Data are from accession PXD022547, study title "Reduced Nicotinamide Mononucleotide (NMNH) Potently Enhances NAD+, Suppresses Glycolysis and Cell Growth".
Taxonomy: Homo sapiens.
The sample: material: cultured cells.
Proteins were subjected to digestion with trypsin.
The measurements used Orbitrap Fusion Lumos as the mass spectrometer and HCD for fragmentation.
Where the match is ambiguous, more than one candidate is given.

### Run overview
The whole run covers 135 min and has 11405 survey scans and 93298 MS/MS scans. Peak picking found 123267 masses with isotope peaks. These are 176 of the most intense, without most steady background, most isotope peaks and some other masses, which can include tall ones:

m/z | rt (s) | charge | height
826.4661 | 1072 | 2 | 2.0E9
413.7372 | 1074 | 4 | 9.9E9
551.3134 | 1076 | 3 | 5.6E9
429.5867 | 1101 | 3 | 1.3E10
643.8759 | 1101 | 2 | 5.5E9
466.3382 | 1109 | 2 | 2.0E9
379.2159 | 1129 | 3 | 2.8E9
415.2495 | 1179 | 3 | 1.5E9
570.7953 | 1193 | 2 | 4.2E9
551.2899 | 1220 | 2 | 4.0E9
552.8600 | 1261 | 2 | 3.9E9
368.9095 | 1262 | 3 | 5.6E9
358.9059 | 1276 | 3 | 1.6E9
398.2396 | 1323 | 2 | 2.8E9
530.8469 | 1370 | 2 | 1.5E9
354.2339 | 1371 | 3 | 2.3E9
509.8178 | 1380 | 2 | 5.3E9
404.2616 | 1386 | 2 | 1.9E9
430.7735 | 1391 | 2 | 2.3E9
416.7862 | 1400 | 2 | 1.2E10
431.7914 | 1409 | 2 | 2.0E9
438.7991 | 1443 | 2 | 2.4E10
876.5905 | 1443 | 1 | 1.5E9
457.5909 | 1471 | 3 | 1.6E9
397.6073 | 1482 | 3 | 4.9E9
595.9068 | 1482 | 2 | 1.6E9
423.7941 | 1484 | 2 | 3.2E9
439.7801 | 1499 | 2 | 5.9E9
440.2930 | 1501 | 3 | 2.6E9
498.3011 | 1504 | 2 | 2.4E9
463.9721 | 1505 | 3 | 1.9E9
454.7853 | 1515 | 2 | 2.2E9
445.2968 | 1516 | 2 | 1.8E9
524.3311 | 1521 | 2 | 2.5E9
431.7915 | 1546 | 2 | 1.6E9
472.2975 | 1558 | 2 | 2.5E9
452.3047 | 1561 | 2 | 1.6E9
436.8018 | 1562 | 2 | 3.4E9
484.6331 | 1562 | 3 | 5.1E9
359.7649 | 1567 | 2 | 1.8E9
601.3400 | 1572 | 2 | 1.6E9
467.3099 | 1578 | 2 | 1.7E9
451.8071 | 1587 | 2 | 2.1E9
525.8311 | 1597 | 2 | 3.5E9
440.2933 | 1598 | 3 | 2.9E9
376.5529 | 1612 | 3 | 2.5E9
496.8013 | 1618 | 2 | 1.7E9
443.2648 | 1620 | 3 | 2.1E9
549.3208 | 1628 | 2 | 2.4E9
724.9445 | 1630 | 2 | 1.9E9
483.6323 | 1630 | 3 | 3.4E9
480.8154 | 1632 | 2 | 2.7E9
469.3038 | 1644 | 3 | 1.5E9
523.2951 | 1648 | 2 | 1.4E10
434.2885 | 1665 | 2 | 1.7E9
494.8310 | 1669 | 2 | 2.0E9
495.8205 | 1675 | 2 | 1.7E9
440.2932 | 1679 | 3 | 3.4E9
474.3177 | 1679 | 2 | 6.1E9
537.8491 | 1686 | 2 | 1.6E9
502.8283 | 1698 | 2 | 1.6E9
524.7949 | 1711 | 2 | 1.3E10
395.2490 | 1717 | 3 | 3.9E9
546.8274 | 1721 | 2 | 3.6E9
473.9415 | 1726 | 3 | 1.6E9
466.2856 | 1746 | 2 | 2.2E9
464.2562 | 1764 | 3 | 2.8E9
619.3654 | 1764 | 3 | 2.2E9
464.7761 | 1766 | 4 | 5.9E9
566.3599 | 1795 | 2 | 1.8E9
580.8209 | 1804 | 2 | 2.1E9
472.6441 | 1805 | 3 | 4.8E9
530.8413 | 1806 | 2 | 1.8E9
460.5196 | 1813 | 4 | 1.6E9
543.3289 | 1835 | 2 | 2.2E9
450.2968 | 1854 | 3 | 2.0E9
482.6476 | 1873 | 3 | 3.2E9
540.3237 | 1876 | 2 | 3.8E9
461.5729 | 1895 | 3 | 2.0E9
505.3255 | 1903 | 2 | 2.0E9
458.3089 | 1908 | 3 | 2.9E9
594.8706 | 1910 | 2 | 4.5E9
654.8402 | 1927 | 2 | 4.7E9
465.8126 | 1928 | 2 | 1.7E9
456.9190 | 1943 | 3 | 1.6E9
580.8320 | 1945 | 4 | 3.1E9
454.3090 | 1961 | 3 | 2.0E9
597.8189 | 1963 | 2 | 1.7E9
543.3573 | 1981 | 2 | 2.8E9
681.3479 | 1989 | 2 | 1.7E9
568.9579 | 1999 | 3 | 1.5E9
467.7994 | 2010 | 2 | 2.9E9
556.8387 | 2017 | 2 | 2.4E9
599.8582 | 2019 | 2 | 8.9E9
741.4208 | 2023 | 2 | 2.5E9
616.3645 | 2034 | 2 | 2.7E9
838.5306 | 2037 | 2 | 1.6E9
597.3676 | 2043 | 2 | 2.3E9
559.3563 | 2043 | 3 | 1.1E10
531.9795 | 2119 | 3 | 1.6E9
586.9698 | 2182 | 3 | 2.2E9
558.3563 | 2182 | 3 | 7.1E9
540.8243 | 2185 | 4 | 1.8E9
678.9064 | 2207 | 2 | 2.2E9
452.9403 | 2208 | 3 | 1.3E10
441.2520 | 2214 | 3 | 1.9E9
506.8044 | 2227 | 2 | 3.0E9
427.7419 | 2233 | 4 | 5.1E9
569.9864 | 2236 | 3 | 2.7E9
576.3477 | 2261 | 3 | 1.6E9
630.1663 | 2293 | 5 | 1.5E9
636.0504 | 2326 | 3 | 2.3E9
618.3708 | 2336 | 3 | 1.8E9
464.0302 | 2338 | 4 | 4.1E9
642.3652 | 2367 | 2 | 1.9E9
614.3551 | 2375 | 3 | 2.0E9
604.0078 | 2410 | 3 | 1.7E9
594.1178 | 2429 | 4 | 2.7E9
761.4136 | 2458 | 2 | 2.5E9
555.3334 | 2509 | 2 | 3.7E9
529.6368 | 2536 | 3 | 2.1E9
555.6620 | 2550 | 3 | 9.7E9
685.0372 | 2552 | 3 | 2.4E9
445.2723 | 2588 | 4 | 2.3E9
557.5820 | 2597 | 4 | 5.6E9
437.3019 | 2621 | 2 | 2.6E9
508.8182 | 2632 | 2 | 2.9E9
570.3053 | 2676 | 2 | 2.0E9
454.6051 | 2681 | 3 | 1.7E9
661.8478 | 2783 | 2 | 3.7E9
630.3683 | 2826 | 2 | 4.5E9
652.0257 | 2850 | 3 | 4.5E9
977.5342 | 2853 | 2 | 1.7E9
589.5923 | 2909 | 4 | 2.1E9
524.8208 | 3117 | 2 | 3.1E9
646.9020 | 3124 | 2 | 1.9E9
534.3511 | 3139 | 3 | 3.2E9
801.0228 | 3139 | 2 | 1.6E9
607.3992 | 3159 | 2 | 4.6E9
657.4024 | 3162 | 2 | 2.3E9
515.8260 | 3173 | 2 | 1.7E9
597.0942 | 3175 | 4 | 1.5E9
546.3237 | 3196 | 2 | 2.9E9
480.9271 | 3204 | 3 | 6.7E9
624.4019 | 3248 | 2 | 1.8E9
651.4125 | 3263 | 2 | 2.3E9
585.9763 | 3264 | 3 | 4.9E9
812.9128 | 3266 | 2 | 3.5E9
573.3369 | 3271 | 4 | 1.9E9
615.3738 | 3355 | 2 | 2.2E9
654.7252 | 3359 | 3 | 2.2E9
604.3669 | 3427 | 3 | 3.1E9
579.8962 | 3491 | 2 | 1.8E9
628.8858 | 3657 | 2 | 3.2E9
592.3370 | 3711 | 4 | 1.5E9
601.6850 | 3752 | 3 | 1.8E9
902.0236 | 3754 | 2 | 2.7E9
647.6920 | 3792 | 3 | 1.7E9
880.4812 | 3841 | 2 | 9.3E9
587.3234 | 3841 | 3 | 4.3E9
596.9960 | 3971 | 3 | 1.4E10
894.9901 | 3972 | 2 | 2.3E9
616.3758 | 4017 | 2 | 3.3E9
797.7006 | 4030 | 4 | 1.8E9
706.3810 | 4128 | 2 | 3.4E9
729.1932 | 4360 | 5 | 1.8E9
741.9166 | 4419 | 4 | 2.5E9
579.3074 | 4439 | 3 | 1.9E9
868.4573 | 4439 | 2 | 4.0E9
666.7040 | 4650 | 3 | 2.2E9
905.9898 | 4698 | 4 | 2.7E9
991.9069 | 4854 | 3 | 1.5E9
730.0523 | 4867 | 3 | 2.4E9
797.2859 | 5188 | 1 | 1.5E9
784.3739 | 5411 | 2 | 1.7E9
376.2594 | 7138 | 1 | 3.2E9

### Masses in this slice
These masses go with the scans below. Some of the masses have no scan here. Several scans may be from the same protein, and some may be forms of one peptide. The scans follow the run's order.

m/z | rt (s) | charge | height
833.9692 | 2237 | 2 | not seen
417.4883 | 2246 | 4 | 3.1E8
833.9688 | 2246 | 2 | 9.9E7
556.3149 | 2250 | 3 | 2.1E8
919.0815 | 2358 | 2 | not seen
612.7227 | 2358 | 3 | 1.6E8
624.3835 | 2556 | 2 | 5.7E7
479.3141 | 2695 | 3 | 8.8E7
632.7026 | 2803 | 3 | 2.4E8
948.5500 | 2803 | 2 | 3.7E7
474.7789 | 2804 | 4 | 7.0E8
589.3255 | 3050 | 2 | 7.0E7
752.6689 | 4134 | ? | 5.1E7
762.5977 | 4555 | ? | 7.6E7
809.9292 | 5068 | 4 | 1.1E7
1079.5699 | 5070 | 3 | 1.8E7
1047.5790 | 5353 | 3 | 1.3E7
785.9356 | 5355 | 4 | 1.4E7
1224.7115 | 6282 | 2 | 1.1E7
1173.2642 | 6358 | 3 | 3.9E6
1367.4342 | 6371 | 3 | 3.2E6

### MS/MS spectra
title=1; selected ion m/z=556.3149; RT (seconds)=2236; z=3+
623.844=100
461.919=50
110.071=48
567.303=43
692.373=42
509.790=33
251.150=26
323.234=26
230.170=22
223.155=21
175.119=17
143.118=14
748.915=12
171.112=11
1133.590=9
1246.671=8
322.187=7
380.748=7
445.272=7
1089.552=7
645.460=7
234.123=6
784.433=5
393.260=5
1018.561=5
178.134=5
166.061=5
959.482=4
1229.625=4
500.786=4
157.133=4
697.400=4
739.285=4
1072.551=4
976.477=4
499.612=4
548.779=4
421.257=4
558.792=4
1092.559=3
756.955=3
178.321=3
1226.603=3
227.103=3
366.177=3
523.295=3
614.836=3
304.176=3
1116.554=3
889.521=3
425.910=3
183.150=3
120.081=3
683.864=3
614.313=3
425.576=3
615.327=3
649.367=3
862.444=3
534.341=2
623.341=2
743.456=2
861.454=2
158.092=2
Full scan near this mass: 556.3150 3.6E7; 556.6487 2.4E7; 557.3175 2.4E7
Labelled peaks: immonium H 110.071, a2 143.118, y1-NH3 158.092, b2 171.112, y1 175.119, internal LH-CO 223.155, whole tag 230.170, internal LH 251.150, internal ALH 322.187, y3++ 323.234, internal HLD 366.177, y4++ 380.748, a4 393.260, b4 421.257, y5++ 445.272, y9+++ 461.919, y10+++ 499.612, y6-H2O++ 500.786, y6++ 509.790, y11+++ 523.295, b5 534.341, y7-NH3++ 558.792, y7++ 567.303, y8-H2O++ 614.836, y8-NH3++ 615.327, y8++ 623.844, y3 645.460, b6 649.367, y9-NH3++ 683.864, y9++ 692.373, y4-NH3 743.456, y10++ 748.915, y11++ 784.433, y5 889.521, y6 1018.561, y7 1133.590, y8 1246.671
Interpretation: VALHLDEEDK(+229.16)LR
ID confidence: 0.99
Runners-up: n/a

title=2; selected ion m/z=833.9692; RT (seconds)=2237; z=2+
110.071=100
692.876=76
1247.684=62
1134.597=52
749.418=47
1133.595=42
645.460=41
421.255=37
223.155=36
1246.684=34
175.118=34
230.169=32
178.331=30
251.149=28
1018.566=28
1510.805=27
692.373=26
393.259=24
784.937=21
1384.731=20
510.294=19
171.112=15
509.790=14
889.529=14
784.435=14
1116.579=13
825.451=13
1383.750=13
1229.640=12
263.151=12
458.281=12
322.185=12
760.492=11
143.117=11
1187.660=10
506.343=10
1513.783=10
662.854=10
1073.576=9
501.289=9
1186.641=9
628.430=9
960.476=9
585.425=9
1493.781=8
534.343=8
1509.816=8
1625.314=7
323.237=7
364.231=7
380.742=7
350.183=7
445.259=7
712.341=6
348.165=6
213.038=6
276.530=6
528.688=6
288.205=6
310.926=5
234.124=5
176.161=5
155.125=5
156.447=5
The same neutral mass as scan 1, in a different charge state and at about the same time. Recurring here: that scan's y3, y5, y6, y6++, y7, y8, y9++ and y11++.
Labelled peaks: immonium H 110.071, a2 143.117, b2 171.112, y1 175.118, internal LH-CO 223.155, whole tag 230.169, internal LH 251.149, y2 288.205, internal ALH 322.185, internal LHL 364.231, a4 393.259, b4 421.255, a5 506.343, y6++ 509.790, b5 534.343, y3-NH3 628.430, y3 645.460, y9++ 692.373, y4 760.492, y11++ 784.435, y11++ M+1 784.937, prec-NH3++ 825.451, y5 889.529, y6 1018.566, y7-NH3 1116.579, y7 1133.595, y7 M+1 1134.597, y8-NH3 1229.640, y8 1246.684, y9 1383.750
Interpretation: VALHLDEEDK(+229.16)LR
ID confidence: 0.99
Runners-up: n/a

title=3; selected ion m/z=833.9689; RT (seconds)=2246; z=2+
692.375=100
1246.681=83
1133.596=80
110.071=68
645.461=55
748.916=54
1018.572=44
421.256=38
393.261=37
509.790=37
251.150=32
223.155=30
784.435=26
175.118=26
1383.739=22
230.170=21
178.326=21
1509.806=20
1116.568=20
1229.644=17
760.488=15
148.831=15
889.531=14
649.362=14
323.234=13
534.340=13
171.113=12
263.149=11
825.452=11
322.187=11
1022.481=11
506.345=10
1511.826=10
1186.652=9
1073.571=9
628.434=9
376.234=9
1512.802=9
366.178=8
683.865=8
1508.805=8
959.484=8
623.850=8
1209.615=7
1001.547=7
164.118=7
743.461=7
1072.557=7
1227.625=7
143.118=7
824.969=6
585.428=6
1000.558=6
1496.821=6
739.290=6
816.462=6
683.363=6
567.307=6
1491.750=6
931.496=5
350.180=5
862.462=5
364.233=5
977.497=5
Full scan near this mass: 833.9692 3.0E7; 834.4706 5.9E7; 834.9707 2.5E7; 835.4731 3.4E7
Same neutral mass as scan 1, in a different charge state and at about the same time. Recurring here: that scan's y6++, y7, y7++, y8, y8++, y9++, y10++ and y11++.
Labelled peaks: immonium H 110.071, a2 143.118, b2 171.113, y1 175.118, internal LH-CO 223.155, whole tag 230.170, internal LH 251.150, internal ALH 322.187, internal LHL 364.233, internal HLD 366.178, a4 393.261, b4 421.256, a5 506.345, y6++ 509.790, b5 534.340, y7++ 567.307, y8++ 623.850, y3-NH3 628.434, y3 645.461, b6 649.362, y9-H2O++ 683.363, y9-NH3++ 683.865, y9++ 692.375, y4-NH3 743.461, y10++ 748.916, y4 760.488, y11++ 784.435, prec-H2O++ 824.969, prec-NH3++ 825.452, y5 889.531, y6-H2O 1000.558, y6-NH3 1001.547, y6 1018.572, b9 1022.481, y7-NH3 1116.568, y7 1133.596, y8 1246.681, y9 1383.739, y10 1496.821
Interpretation: VALHLDEEDK(+229.16)LR
ID confidence: 0.99
Runners-up: n/a

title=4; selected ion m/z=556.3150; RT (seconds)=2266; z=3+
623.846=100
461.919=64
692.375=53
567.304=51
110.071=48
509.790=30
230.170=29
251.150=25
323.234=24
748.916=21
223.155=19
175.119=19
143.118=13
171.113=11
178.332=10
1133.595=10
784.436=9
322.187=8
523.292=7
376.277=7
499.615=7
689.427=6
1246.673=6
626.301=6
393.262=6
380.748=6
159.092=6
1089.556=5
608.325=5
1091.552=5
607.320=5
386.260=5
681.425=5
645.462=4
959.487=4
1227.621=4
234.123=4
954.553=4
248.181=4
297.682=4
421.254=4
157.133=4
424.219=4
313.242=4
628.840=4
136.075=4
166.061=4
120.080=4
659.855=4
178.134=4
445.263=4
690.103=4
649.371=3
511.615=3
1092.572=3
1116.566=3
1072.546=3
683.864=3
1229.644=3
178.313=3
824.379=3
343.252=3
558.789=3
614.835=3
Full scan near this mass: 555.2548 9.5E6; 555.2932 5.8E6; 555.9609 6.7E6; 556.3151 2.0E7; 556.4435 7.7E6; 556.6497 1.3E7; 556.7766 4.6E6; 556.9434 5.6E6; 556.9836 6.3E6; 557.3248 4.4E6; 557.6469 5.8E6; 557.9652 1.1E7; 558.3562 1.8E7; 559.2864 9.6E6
Same neutral mass as scan 3, at another charge and at about the same time. Shared peaks include that scan's y3, y6++, y7, y7++, y8++, y9++, y10++ and y11++.
Labelled peaks: immonium H 110.071, a2 143.118, b2 171.113, y1 175.119, internal LH-CO 223.155, whole tag 230.170, internal LH 251.150, internal ALH 322.187, y3++ 323.234, y4++ 380.748, a4 393.262, b4 421.254, y9+++ 461.919, y10+++ 499.615, y6++ 509.790, y11+++ 523.292, y7-NH3++ 558.789, y7++ 567.304, y8-H2O++ 614.835, y8++ 623.846, y3 645.462, b6 649.371, y9-NH3++ 683.864, y9++ 692.375, y10++ 748.916, y11++ 784.436, y7-NH3 1116.566, y7 1133.595
Interpretation: VALHLDEEDK(+229.16)LR
ID confidence: 0.99
Runners-up: n/a

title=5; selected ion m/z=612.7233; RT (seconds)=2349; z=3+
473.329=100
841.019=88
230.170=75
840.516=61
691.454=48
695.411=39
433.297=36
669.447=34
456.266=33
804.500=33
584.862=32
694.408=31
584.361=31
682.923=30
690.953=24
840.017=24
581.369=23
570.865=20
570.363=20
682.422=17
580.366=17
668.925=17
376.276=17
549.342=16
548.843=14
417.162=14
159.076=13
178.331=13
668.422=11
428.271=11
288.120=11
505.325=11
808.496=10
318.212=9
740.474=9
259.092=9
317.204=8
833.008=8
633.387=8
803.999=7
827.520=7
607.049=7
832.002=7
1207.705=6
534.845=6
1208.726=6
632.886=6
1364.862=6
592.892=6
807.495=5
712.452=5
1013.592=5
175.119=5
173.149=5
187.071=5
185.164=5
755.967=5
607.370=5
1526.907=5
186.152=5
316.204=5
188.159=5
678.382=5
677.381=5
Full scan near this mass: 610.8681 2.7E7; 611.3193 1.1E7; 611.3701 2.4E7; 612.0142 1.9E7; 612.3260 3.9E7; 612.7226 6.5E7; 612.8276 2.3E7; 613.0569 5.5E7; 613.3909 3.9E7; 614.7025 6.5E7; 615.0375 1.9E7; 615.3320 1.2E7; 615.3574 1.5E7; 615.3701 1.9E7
Labelled peaks: whole tag 230.170, y1 376.276, a2 428.271, b2 456.266, y2 473.329, b5++ 505.325, b6++ 548.843, b6++ M+1 549.342, b7++ 584.361, b7++ M+1 584.862, y7++ 592.892, prec-NH3+++ 607.049, b8++ 632.886, b8++ M+1 633.387, y4 669.447, b9++ 682.422, y9++ 690.953, internal PVK(+229.16)SA 712.452, y6 827.520
Interpretation: (+229.16)-PEPVK(+229.16)SAPVPK(+229.16)
ID confidence: 0.99
Runners-up: n/a

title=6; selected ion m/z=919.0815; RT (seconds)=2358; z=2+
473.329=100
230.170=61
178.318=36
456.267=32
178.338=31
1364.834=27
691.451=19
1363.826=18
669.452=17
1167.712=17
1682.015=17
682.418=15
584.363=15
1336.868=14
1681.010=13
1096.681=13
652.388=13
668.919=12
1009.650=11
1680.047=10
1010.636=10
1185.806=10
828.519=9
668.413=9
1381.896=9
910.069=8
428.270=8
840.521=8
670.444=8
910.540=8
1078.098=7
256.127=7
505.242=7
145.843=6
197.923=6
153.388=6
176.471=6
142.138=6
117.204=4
Labelled peaks: whole tag 230.170, a2 428.270, b2 456.267, y2 473.329, b7++ 584.363, b4 652.388, y4 669.452, b9++ 682.418, prec-NH3++ 910.069, b5 1009.650, b6 1096.681, b7 1167.712, b9 1363.826, b9 M+1 1364.834
Interpretation: (+229.16)-PEPVK(+229.16)SAPVPK(+229.16) with an M+1 precursor
ID confidence: 0.99
Runners-up: n/a

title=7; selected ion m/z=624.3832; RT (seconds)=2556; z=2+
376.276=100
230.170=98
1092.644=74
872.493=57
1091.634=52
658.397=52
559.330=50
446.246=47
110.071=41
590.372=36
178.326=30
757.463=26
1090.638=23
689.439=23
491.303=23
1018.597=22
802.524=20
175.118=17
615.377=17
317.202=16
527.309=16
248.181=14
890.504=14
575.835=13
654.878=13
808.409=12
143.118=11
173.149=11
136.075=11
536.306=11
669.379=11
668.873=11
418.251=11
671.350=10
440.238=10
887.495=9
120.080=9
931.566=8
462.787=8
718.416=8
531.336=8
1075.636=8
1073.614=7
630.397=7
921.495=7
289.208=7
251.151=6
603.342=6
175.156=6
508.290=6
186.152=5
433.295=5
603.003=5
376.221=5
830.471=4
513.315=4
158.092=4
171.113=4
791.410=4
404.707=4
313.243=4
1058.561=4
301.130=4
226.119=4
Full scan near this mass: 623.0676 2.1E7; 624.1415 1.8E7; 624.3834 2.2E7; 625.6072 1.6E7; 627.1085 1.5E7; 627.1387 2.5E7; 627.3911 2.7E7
Labelled peaks: whole tag 230.170, a1 289.208, b1 317.202, y1 376.276, a2 418.251, b2 446.246, y2 491.303, a3 531.336, b3 559.330, y3 590.372, prec-H2O++ 615.377, b4 658.397, y4 689.439, b5 757.463, y5 802.524, b6 872.493, y6 931.566
Interpretation: (+229.16)-SELVVDK(+229.16)
ID confidence: 0.99
Runners-up: n/a

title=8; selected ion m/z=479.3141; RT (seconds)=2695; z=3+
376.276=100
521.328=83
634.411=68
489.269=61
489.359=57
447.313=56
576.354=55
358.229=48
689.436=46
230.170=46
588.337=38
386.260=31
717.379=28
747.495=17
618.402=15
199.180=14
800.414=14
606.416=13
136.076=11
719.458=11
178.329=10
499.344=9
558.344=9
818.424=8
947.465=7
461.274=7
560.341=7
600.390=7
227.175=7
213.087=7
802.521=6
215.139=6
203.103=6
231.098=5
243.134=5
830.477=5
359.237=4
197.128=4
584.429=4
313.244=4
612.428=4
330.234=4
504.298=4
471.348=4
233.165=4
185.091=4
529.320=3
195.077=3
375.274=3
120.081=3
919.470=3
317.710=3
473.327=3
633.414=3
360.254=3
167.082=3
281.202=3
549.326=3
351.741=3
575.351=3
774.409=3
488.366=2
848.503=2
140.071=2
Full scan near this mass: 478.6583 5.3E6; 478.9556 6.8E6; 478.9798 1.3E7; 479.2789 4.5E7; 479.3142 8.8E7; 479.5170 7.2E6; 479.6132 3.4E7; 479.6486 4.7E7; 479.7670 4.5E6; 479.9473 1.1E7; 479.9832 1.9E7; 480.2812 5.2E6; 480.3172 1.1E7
Labelled peaks: immonium Y 136.076, internal IL-CO 199.180, internal LE-CO 215.139, internal IL 227.175, whole tag 230.170, internal LE 243.134, b3++ 317.710, y1 376.276, y2 447.313, internal K(+229.16)I 471.348, b2-NH3 504.298, b2 521.328, y3-H2O 558.344, y3 576.354, internal K(+229.16)IL 584.429, a3 606.416, b3 634.411, y4 689.436, b4 747.495, y5 802.521
Interpretation: YK(+229.16)ILLEAK(+229.16)
ID confidence: 0.99
Runners-up: n/a

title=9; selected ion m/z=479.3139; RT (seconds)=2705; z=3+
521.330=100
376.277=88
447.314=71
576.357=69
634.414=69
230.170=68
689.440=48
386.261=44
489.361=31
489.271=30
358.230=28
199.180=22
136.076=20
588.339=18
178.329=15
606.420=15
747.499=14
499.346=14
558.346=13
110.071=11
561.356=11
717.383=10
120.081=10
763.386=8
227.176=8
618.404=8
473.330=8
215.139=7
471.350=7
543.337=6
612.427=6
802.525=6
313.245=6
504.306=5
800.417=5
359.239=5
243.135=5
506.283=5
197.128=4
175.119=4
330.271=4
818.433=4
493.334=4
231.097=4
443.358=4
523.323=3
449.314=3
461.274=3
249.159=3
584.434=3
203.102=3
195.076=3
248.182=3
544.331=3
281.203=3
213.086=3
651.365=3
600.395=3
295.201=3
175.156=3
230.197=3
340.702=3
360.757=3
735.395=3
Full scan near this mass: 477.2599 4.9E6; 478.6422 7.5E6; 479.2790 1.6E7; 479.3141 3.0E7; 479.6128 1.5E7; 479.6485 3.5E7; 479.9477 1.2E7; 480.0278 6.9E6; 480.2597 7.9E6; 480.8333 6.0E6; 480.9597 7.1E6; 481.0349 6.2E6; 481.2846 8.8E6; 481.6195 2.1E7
The same precursor as scan 8 and at about the same time. Recurring here: scan 8's b2, b3, b4, y1, y2, y3, y4 and y5.
Labelled peaks: immonium Y 136.076, internal IL-CO 199.180, internal LE-CO 215.139, internal IL 227.176, whole tag 230.170, internal LE 243.135, y1 376.277, internal K(+229.16)I-CO 443.358, y2 447.314, internal K(+229.16)I 471.350, a2 493.334, b2-NH3 504.306, b2 521.330, y3-H2O 558.346, y3 576.357, internal K(+229.16)IL 584.434, a3 606.420, b3 634.414, y4 689.440, b4 747.499, y5 802.525
Interpretation: YK(+229.16)ILLEAK(+229.16)
ID confidence: 0.99
Runners-up: n/a

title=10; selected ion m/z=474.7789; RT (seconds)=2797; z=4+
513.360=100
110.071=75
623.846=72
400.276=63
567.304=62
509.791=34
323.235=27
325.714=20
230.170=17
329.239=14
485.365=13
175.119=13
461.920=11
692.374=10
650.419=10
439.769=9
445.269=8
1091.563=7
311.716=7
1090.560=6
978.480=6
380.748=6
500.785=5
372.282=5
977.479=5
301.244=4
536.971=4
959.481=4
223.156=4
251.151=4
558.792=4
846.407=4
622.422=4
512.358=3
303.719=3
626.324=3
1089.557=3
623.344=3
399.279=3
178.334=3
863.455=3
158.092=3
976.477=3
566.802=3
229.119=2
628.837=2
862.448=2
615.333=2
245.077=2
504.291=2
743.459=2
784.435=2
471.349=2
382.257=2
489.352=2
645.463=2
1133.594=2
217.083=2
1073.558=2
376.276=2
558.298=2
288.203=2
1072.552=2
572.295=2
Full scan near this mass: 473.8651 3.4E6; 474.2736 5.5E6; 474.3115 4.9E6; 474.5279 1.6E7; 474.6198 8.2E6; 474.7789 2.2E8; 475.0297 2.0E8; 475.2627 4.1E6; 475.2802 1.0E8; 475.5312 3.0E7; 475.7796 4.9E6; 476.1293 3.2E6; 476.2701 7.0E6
Against scan 2, the neutral mass is about 229.16 Da heavier. The peaks in common include that scan's y1, y2, y3, y6++, y7, y9++ and y11++. Moved by the same mass: scan 2's b2 to 400.276, b4 to 650.419.
Labelled peaks: immonium H 110.071, y1-NH3 158.092, y1 175.119, internal DE-CO 217.083, internal LH-CO 223.156, internal LD 229.119, whole tag 230.170, internal DE 245.077, internal LH 251.151, y2 288.203, a1 301.244, y3++ 323.235, b4++ 325.714, b1 329.239, a2 372.282, y4++ 380.748, b5++ 382.257, b2 400.276, b6++ 439.769, y5++ 445.269, y9+++ 461.920, internal K(+229.16)L 471.349, a3 485.365, y6-H2O++ 500.785, b7++ 504.291, y6++ 509.791, b3 513.360, b10+++ 536.971, y7-H2O++ 558.298, y7-NH3++ 558.792, y7++ 567.304, y8-NH3++ 615.333, a4 622.422, y8++ 623.846, b9++ 626.324, y3 645.463, b4 650.419, y9++ 692.374, y4-NH3 743.459, y11++ 784.435, y7 1133.594
Interpretation: (+229.16)-VALHLDEEDK(+229.16)LR
ID confidence: 0.99
Runners-up: n/a

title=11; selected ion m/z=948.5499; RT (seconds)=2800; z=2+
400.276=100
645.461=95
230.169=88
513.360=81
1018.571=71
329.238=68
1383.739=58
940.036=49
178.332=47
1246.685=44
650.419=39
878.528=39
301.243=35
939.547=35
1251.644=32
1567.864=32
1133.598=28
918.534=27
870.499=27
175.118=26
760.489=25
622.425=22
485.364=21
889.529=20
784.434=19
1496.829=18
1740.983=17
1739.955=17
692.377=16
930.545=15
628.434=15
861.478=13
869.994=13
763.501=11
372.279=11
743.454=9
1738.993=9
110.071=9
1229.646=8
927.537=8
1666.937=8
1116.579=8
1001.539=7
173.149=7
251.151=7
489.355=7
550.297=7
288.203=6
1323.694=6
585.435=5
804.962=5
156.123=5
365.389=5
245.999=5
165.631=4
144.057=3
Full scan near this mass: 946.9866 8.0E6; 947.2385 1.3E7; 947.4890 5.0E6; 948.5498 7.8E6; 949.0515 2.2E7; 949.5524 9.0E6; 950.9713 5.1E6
The same neutral mass as scan 10, at another charge and at about the same time. Shared peaks include that scan's b3, b4, y1, y2, y3, y7, y9++ and y11++.
Labelled peaks: immonium H 110.071, y1 175.118, whole tag 230.169, internal LH 251.151, y2 288.203, a1 301.243, b1 329.238, a2 372.279, b2 400.276, a3 485.364, b3 513.360, a4 622.425, y3-NH3 628.434, y3 645.461, b4 650.419, y9++ 692.377, y4-NH3 743.454, y4 760.489, b5 763.501, y11++ 784.434, b6 878.528, y5 889.529, prec-H2O++ 939.547, prec-NH3++ 940.036, y6-NH3 1001.539, y6 1018.571, y7-NH3 1116.579, y7 1133.598, y8-NH3 1229.646, y8 1246.685, b9 1251.644, y9 1383.739, y10 1496.829, y11 1567.864
Interpretation: (+229.16)-VALHLDEEDK(+229.16)LR
ID confidence: 0.99
Runners-up: n/a

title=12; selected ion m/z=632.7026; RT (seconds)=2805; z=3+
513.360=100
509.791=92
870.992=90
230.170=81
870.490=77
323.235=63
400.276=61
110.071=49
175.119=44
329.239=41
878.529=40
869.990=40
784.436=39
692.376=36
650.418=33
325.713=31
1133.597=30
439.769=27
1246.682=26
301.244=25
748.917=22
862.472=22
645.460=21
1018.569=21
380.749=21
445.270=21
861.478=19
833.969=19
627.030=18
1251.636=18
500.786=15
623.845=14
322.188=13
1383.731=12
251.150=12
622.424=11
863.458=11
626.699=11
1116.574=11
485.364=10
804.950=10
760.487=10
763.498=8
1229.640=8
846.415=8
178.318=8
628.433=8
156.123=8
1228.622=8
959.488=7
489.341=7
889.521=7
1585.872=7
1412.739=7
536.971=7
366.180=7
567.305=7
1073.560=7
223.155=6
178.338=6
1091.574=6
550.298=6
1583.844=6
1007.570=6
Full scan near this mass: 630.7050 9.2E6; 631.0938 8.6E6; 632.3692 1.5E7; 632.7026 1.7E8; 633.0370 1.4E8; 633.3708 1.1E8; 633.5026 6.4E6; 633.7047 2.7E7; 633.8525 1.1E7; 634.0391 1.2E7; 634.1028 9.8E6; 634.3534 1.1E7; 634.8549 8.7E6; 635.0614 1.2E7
The same neutral mass as scan 10, in a different charge state and at about the same time. Recurring here: scan 10's y4++, y5++, y6++, y7, y7++, y8++, y9++ and y11++.
Labelled peaks: immonium H 110.071, y1 175.119, internal LH-CO 223.155, whole tag 230.170, internal LH 251.150, a1 301.244, internal ALH 322.188, y3++ 323.235, b4++ 325.713, b1 329.239, internal HLD 366.180, y4++ 380.749, b2 400.276, b6++ 439.769, y5++ 445.270, a3 485.364, y6-H2O++ 500.786, y6++ 509.791, b3 513.360, y7++ 567.305, a4 622.424, y8++ 623.845, prec-H2O+++ 626.699, prec-NH3+++ 627.030, y3-NH3 628.433, y3 645.460, b4 650.418, y9++ 692.376, y10++ 748.917, y4 760.487, b5 763.498, y11++ 784.436, b10++ 804.950, b6 878.529, y5 889.521, b7 1007.570, y6 1018.569, y7-NH3 1116.574, y7 1133.597, y8-NH3 1229.640, y8 1246.682, b9 1251.636, y9 1383.731
Interpretation: (+229.16)-VALHLDEEDK(+229.16)LR
ID confidence: 0.99
Runners-up: n/a

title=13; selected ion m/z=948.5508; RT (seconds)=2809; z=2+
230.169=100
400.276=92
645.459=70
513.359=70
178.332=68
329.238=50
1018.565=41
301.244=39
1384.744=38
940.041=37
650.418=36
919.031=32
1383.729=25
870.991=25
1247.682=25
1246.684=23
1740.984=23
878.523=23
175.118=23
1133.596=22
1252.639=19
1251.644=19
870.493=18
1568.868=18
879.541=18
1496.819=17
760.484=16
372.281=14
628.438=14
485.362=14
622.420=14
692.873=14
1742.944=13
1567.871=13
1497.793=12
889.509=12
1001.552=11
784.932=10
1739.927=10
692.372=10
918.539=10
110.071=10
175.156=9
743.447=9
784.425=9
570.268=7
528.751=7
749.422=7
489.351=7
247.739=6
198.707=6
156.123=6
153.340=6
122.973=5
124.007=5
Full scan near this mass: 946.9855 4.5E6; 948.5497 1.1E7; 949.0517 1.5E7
Same neutral mass as scan 10, at another charge and at about the same time. Recurring here: that scan's b2, b3, b4, y1, y3, y7, y9++ and y11++.
Labelled peaks: immonium H 110.071, y1 175.118, whole tag 230.169, a1 301.244, b1 329.238, a2 372.281, b2 400.276, a3 485.362, b3 513.359, a4 622.420, y3-NH3 628.438, y3 645.459, b4 650.418, y9++ 692.372, y9++ M+1 692.873, y4 760.484, y11++ 784.425, y11++ M+1 784.932, b6 878.523, prec-NH3++ 940.041, y6-NH3 1001.552, y6 1018.565, y7 1133.596, y8 1246.684, y8 M+1 1247.682, b9 1251.644, b9 M+1 1252.639, y9 1383.729, y9 M+1 1384.744, y10 1496.819, y11 1567.871, y11 M+1 1568.868
Interpretation: (+229.16)-VALHLDEEDK(+229.16)LR
ID confidence: 0.99
Runners-up: n/a

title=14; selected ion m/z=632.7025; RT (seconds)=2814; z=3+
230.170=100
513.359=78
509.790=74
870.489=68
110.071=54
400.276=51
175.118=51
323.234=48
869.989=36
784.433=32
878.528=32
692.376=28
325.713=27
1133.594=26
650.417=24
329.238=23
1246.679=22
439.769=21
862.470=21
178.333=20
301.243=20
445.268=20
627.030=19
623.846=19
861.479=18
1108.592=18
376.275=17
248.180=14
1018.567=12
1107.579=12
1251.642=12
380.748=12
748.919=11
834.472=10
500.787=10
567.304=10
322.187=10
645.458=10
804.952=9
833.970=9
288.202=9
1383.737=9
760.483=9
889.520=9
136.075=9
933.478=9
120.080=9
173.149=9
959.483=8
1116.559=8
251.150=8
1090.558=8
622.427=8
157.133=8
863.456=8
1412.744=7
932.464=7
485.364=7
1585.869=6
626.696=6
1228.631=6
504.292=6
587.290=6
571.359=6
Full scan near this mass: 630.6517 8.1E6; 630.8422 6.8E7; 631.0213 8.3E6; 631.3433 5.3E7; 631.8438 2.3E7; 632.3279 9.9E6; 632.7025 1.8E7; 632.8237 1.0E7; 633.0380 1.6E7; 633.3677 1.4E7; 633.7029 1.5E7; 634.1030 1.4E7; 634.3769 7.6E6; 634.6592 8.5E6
Same precursor as scan 12 and at about the same time. The peaks in common include that scan's y7, y7++, y8, y8++, y9, y9++, y10++ and y11++.
Labelled peaks: immonium H 110.071, y1 175.118, whole tag 230.170, internal LH 251.150, y2 288.202, a1 301.243, internal ALH 322.187, y3++ 323.234, b4++ 325.713, b1 329.238, y4++ 380.748, b2 400.276, b6++ 439.769, y5++ 445.268, a3 485.364, y6-H2O++ 500.787, b7++ 504.292, y6++ 509.790, b3 513.359, y7++ 567.304, y8++ 623.846, prec-H2O+++ 626.696, prec-NH3+++ 627.030, y3 645.458, b4 650.417, y9++ 692.376, y10++ 748.919, y4 760.483, y11++ 784.433, b10++ 804.952, b6 878.528, y5 889.520, y6 1018.567, y7-NH3 1116.559, y7 1133.594, y8 1246.679, b9 1251.642, y9 1383.737
Interpretation: (+229.16)-VALHLDEEDK(+229.16)LR
ID confidence: 0.99
Runners-up: n/a

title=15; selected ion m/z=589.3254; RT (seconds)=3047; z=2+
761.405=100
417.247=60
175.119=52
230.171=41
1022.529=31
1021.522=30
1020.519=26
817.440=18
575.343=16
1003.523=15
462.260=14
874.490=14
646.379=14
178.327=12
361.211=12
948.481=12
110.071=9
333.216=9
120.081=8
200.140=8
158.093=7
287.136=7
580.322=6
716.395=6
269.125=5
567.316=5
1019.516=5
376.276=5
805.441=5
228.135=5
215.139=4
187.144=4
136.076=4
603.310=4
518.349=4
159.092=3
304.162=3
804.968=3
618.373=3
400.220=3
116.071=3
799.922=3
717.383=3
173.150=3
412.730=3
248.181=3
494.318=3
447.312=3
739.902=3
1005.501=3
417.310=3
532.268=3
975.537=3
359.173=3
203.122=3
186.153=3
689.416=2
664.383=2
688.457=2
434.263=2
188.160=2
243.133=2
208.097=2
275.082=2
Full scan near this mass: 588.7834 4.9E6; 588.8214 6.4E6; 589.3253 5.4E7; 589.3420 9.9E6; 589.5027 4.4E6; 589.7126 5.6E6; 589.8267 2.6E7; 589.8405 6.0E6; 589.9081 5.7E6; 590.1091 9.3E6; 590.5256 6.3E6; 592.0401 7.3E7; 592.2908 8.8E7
Labelled peaks: y1-NH3 158.093, y1 175.119, internal TL-CO 187.144, internal TL 215.139, whole tag 230.171, internal IE 243.133, y2-NH3 287.136, y2 304.162, a1 333.216, b1 361.211, y3-NH3 400.220, y3 417.247, a2 434.263, b2 462.260, y4 532.268, b3 575.343, prec-H2O++ 580.322, y5 603.310, b4 646.379, y6 716.395, b5 761.405, y7 817.440, b6 874.490, a7 975.537, b7 1003.523
Interpretation: (+229.16)-MTLADIER
ID confidence: 0.99
Runners-up: n/a

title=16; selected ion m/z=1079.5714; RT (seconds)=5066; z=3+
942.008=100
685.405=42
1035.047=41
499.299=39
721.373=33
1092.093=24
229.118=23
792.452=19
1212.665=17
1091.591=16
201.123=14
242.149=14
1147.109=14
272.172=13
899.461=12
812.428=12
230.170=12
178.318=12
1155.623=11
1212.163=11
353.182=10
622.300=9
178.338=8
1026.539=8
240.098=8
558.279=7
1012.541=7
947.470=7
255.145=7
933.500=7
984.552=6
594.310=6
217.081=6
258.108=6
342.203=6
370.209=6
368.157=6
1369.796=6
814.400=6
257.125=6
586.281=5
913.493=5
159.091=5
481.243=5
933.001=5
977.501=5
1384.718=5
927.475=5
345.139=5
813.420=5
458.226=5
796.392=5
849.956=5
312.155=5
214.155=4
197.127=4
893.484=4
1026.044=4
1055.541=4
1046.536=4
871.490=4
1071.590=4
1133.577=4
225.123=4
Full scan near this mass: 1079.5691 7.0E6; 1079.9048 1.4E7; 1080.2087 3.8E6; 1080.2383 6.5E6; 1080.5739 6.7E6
Labelled peaks: immonium W 159.091, a2 201.123, internal QL-CO 214.155, internal SE 217.081, b2 229.118, whole tag 230.170, internal EQ-H2O 240.098, internal QL 242.149, y2-NH3 255.145, internal QQ 257.125, internal EQ 258.108, y2 272.172, b3 342.203, internal SEQ 345.139, internal QQL 370.209, internal LSEQ 458.226, y4 499.299, b5 558.279, y10++ 685.405, y12++ 792.452, b7-H2O 796.392, y7 812.428, b7 814.400, y13++ 849.956, y14++ 893.484, y8 899.461, b8 927.475, y15-H2O++ 933.001, y15-NH3++ 933.500, y15++ 942.008, y9 1012.541, y16-H2O++ 1026.044, y16-NH3++ 1026.539, y16++ 1035.047, b9 1055.541, y17++ 1091.591, y17++ M+1 1092.093, y18-NH3++ 1147.109, y18++ 1155.623, y19++ 1212.163, y19++ M+1 1212.665, y10 1369.796
Interpretation: VELSEQQLQLWPSDVDK(+229.16)LSPTDNLPR
ID confidence: 0.99
Runners-up: n/a

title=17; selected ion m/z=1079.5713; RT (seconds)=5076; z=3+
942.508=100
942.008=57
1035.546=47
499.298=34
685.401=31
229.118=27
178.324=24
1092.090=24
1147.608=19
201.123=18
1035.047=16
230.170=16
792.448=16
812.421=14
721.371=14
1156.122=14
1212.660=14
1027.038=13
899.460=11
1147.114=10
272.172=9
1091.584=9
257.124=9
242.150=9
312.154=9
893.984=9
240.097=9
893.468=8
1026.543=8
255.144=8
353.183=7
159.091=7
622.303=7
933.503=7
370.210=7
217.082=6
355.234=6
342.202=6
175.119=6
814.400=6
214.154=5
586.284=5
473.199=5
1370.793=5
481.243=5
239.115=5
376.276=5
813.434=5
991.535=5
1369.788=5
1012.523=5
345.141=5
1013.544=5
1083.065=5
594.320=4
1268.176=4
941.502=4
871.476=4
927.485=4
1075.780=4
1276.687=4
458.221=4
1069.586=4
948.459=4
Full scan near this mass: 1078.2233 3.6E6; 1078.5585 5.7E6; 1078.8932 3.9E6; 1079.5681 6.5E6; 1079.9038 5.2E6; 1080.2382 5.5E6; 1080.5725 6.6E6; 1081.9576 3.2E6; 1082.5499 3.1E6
The same precursor as scan 16 and at about the same time. Recurring here: that scan's y9, y10, y10++, y12++, y14++, y15++, y16++ and y17++.
Labelled peaks: immonium W 159.091, y1 175.119, a2 201.123, internal QL-CO 214.154, internal SE 217.082, b2 229.118, whole tag 230.170, internal QL 242.150, y2-NH3 255.144, internal QQ 257.124, y2 272.172, b3 342.202, internal SEQ 345.141, internal LQL 355.234, internal QQL 370.210, internal LSEQ 458.221, internal SEQQ 473.199, y4 499.298, y10++ 685.401, y12++ 792.448, y7 812.421, b7 814.400, internal PSDVDK(+229.16) 871.476, y14++ 893.468, y8 899.460, b8 927.485, y15-NH3++ 933.503, y15++ 942.008, y15++ M+1 942.508, y9 1012.523, y16-NH3++ 1026.543, y16-NH3++ M+1 1027.038, y16++ 1035.047, y17-NH3++ 1083.065, y17++ 1091.584, y17++ M+1 1092.090, y18-NH3++ 1147.114, y18-NH3++ M+1 1147.608, y10 1369.788, y10 M+1 1370.793
Interpretation: VELSEQQLQLWPSDVDK(+229.16)LSPTDNLPR
ID confidence: 0.99
Runners-up: n/a

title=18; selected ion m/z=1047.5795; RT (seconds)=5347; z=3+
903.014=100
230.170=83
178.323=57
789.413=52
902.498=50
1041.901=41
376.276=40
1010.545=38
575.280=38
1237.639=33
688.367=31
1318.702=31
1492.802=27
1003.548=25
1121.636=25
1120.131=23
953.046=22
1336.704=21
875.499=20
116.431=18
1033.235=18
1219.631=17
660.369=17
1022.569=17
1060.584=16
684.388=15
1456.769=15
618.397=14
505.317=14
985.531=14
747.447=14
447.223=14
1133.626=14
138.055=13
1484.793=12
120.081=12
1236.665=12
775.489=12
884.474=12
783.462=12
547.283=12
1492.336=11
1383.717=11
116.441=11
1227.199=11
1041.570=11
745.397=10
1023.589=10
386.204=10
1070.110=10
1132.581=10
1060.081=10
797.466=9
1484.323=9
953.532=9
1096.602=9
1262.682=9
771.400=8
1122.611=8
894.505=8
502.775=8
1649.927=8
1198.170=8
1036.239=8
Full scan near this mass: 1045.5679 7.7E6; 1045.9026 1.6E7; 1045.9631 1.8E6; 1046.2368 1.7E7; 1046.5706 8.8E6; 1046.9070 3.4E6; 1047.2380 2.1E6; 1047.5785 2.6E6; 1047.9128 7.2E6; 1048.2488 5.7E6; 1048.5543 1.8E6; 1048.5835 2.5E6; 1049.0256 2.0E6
Labelled peaks: immonium F 120.081, whole tag 230.170, y1 376.276, b2 447.223, y6-H2O++ 502.775, y2 505.317, a3 547.283, b3 575.280, y3 618.397, a4 660.369, internal PNK(+229.16)D 684.388, b4 688.367, y4 747.447, b5-H2O 771.400, b5 789.413, y9++ 797.466, y5 875.499, b6-H2O 884.474, y11-NH3++ 894.505, b6 902.498, y11++ 903.014, b13++ 953.046, b7-H2O 985.531, b7 1003.548, b14++ 1010.545, y6 1022.569, prec-H2O+++ 1041.570, prec-NH3+++ 1041.901, b15++ 1060.081, y14-H2O++ 1060.584, y15++ 1120.131, y7 1121.636, b8-H2O 1132.581, b16++ 1133.626, b9-H2O 1219.631, y17++ 1227.199, y8 1236.665, b9 1237.639, b19++ 1318.702, b10 1336.704
Interpretation: (+229.16)-GC(+57.02)QLTITFSVPNK(+229.16)DVFQELEK(+229.16)
ID confidence: 0.99
Runners-up: n/a

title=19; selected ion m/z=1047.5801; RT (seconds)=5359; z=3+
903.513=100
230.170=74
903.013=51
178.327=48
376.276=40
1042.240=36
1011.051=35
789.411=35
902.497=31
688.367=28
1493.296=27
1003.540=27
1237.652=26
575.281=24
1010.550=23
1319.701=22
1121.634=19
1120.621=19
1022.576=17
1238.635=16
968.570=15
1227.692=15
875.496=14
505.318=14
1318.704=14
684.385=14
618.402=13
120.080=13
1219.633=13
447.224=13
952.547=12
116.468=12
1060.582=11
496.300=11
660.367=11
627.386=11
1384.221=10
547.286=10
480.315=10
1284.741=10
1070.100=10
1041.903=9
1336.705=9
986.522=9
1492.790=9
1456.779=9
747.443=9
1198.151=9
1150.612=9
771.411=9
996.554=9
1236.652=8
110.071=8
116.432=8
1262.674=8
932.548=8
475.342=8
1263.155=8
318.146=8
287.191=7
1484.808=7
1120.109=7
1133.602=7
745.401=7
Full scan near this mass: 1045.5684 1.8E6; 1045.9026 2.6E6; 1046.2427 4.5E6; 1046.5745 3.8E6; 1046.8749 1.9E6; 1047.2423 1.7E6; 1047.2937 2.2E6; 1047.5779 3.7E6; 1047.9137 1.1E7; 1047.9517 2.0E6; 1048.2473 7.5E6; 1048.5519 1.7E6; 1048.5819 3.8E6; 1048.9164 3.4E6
The same precursor as scan 18 and at about the same time. Recurring here: that scan's y3, y4, y5, y6, y7, y8, y11++ and y15++.
Labelled peaks: immonium F 120.080, whole tag 230.170, b1 287.191, y1 376.276, b2 447.224, y2 505.318, a3 547.286, b3 575.281, y3 618.402, a4 660.367, internal PNK(+229.16)D 684.385, b4 688.367, y4 747.443, b5-H2O 771.411, b5 789.411, y5 875.496, b6 902.497, y11++ 903.013, y11++ M+1 903.513, y12++ 952.547, b7-NH3 986.522, b7 1003.540, b14++ 1010.550, b14++ M+1 1011.051, y6 1022.576, prec-NH3+++ 1041.903, y14-H2O++ 1060.582, y15++ 1120.109, y7 1121.634, b16++ 1133.602, b8 1150.612, b9-H2O 1219.633, y8 1236.652, b9 1237.652, b19++ 1318.704, b10-NH3 1319.701, b10 1336.705
Interpretation: (+229.16)-GC(+57.02)QLTITFSVPNK(+229.16)DVFQELEK(+229.16)
ID confidence: 0.99
Runners-up: n/a

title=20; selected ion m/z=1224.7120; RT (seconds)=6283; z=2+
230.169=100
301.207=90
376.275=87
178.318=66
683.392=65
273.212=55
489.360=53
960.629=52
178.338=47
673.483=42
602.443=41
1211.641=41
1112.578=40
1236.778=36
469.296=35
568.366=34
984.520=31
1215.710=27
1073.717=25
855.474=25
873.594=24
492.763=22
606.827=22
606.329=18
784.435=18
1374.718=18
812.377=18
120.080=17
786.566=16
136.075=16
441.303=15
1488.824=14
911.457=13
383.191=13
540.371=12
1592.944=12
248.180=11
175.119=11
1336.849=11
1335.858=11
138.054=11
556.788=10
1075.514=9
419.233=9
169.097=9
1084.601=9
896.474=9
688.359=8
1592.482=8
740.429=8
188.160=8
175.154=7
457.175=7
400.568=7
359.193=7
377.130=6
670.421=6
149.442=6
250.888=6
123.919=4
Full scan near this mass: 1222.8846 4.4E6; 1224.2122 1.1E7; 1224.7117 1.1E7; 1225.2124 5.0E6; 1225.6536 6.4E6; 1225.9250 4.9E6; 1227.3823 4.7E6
Labelled peaks: nothing assigned
Interpretation: none found

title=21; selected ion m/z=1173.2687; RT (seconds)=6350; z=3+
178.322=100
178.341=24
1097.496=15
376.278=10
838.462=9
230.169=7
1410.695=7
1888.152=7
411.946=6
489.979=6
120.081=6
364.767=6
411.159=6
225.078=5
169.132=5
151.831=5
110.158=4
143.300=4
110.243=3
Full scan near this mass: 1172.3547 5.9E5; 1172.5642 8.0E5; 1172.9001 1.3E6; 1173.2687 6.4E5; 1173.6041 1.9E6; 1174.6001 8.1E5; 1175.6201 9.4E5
Labelled peaks: nothing assigned
Interpretation: unassigned

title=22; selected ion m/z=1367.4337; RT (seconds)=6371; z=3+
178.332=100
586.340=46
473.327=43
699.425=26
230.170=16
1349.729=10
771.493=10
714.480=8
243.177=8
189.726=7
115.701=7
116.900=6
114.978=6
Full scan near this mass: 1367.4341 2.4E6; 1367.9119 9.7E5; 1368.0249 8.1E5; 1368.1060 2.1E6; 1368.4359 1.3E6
Labelled peaks: whole tag 230.170, y2 473.327, b3 586.340, b4 699.425, y5 771.493
Interpretation: (+229.16)-IQDLPPVDLSLVN(+0.98)K(+229.16)DENAIYFLGNSLGLQPK(+229.16) with an M+1 precursor
ID confidence: 0.20
Runners-up: (+229.16)-IQDLPPVDLSLVNK(+229.16)DEN(+0.98)AIYFLGNSLGLQPK(+229.16) with an M+1 precursor [0.20]; (+229.16)-IQDLPPVDLSLVNK(+229.16)DENAIYFLGN(+0.98)SLGLQPK(+229.16) with an M+1 precursor [0.15]

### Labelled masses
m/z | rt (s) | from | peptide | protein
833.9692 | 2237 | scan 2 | VALHLDEEDK(+229.16)LR | KYNU
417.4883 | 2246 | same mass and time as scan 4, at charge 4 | VALHLDEEDK(+229.16)LR | KYNU
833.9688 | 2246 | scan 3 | VALHLDEEDK(+229.16)LR | KYNU
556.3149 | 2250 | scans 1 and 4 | VALHLDEEDK(+229.16)LR | KYNU
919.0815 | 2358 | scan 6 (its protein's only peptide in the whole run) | (+229.16)-PEPVK(+229.16)SAPVPK(+229.16) with an M+1 precursor | H2BC14 (rests on one peptide)
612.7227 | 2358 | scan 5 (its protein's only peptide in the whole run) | (+229.16)-PEPVK(+229.16)SAPVPK(+229.16) | H2BC14 (rests on one peptide)
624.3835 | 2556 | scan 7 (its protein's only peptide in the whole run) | (+229.16)-SELVVDK(+229.16) | CETN3 (rests on one peptide)
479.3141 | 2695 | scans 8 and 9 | YK(+229.16)ILLEAK(+229.16) | KYNU
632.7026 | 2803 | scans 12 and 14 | (+229.16)-VALHLDEEDK(+229.16)LR | KYNU
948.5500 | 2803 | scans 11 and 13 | (+229.16)-VALHLDEEDK(+229.16)LR | KYNU
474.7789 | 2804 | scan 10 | (+229.16)-VALHLDEEDK(+229.16)LR | KYNU
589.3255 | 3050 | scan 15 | (+229.16)-MTLADIER | SLC25A13
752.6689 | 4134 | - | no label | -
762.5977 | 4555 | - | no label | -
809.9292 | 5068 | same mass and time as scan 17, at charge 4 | VELSEQQLQLWPSDVDK(+229.16)LSPTDNLPR | CNP
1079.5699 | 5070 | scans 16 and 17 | VELSEQQLQLWPSDVDK(+229.16)LSPTDNLPR | CNP
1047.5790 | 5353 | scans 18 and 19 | (+229.16)-GC(+57.02)QLTITFSVPNK(+229.16)DVFQELEK(+229.16) | KYNU
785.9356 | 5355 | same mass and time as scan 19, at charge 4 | (+229.16)-GC(+57.02)QLTITFSVPNK(+229.16)DVFQELEK(+229.16) | KYNU
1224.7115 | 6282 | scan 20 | no label | -
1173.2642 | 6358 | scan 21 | no label | -
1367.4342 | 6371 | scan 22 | (+229.16)-IQDLPPVDLSLVN(+0.98)K(+229.16)DENAIYFLGNSLGLQPK(+229.16) with an M+1 precursor (only a guess) | KYNU, if the peptide is right

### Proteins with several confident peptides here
- Scans 1, 2, 3, 4, 8, 9, 10, 11, 12, 13, 14, 18 and 19: 3 peptides of Kynureninase (KYNU, Q16719). These scans cover residues 29-40, 156-163 and 400-420 of its 465 residues. Scan 22 may belong here too.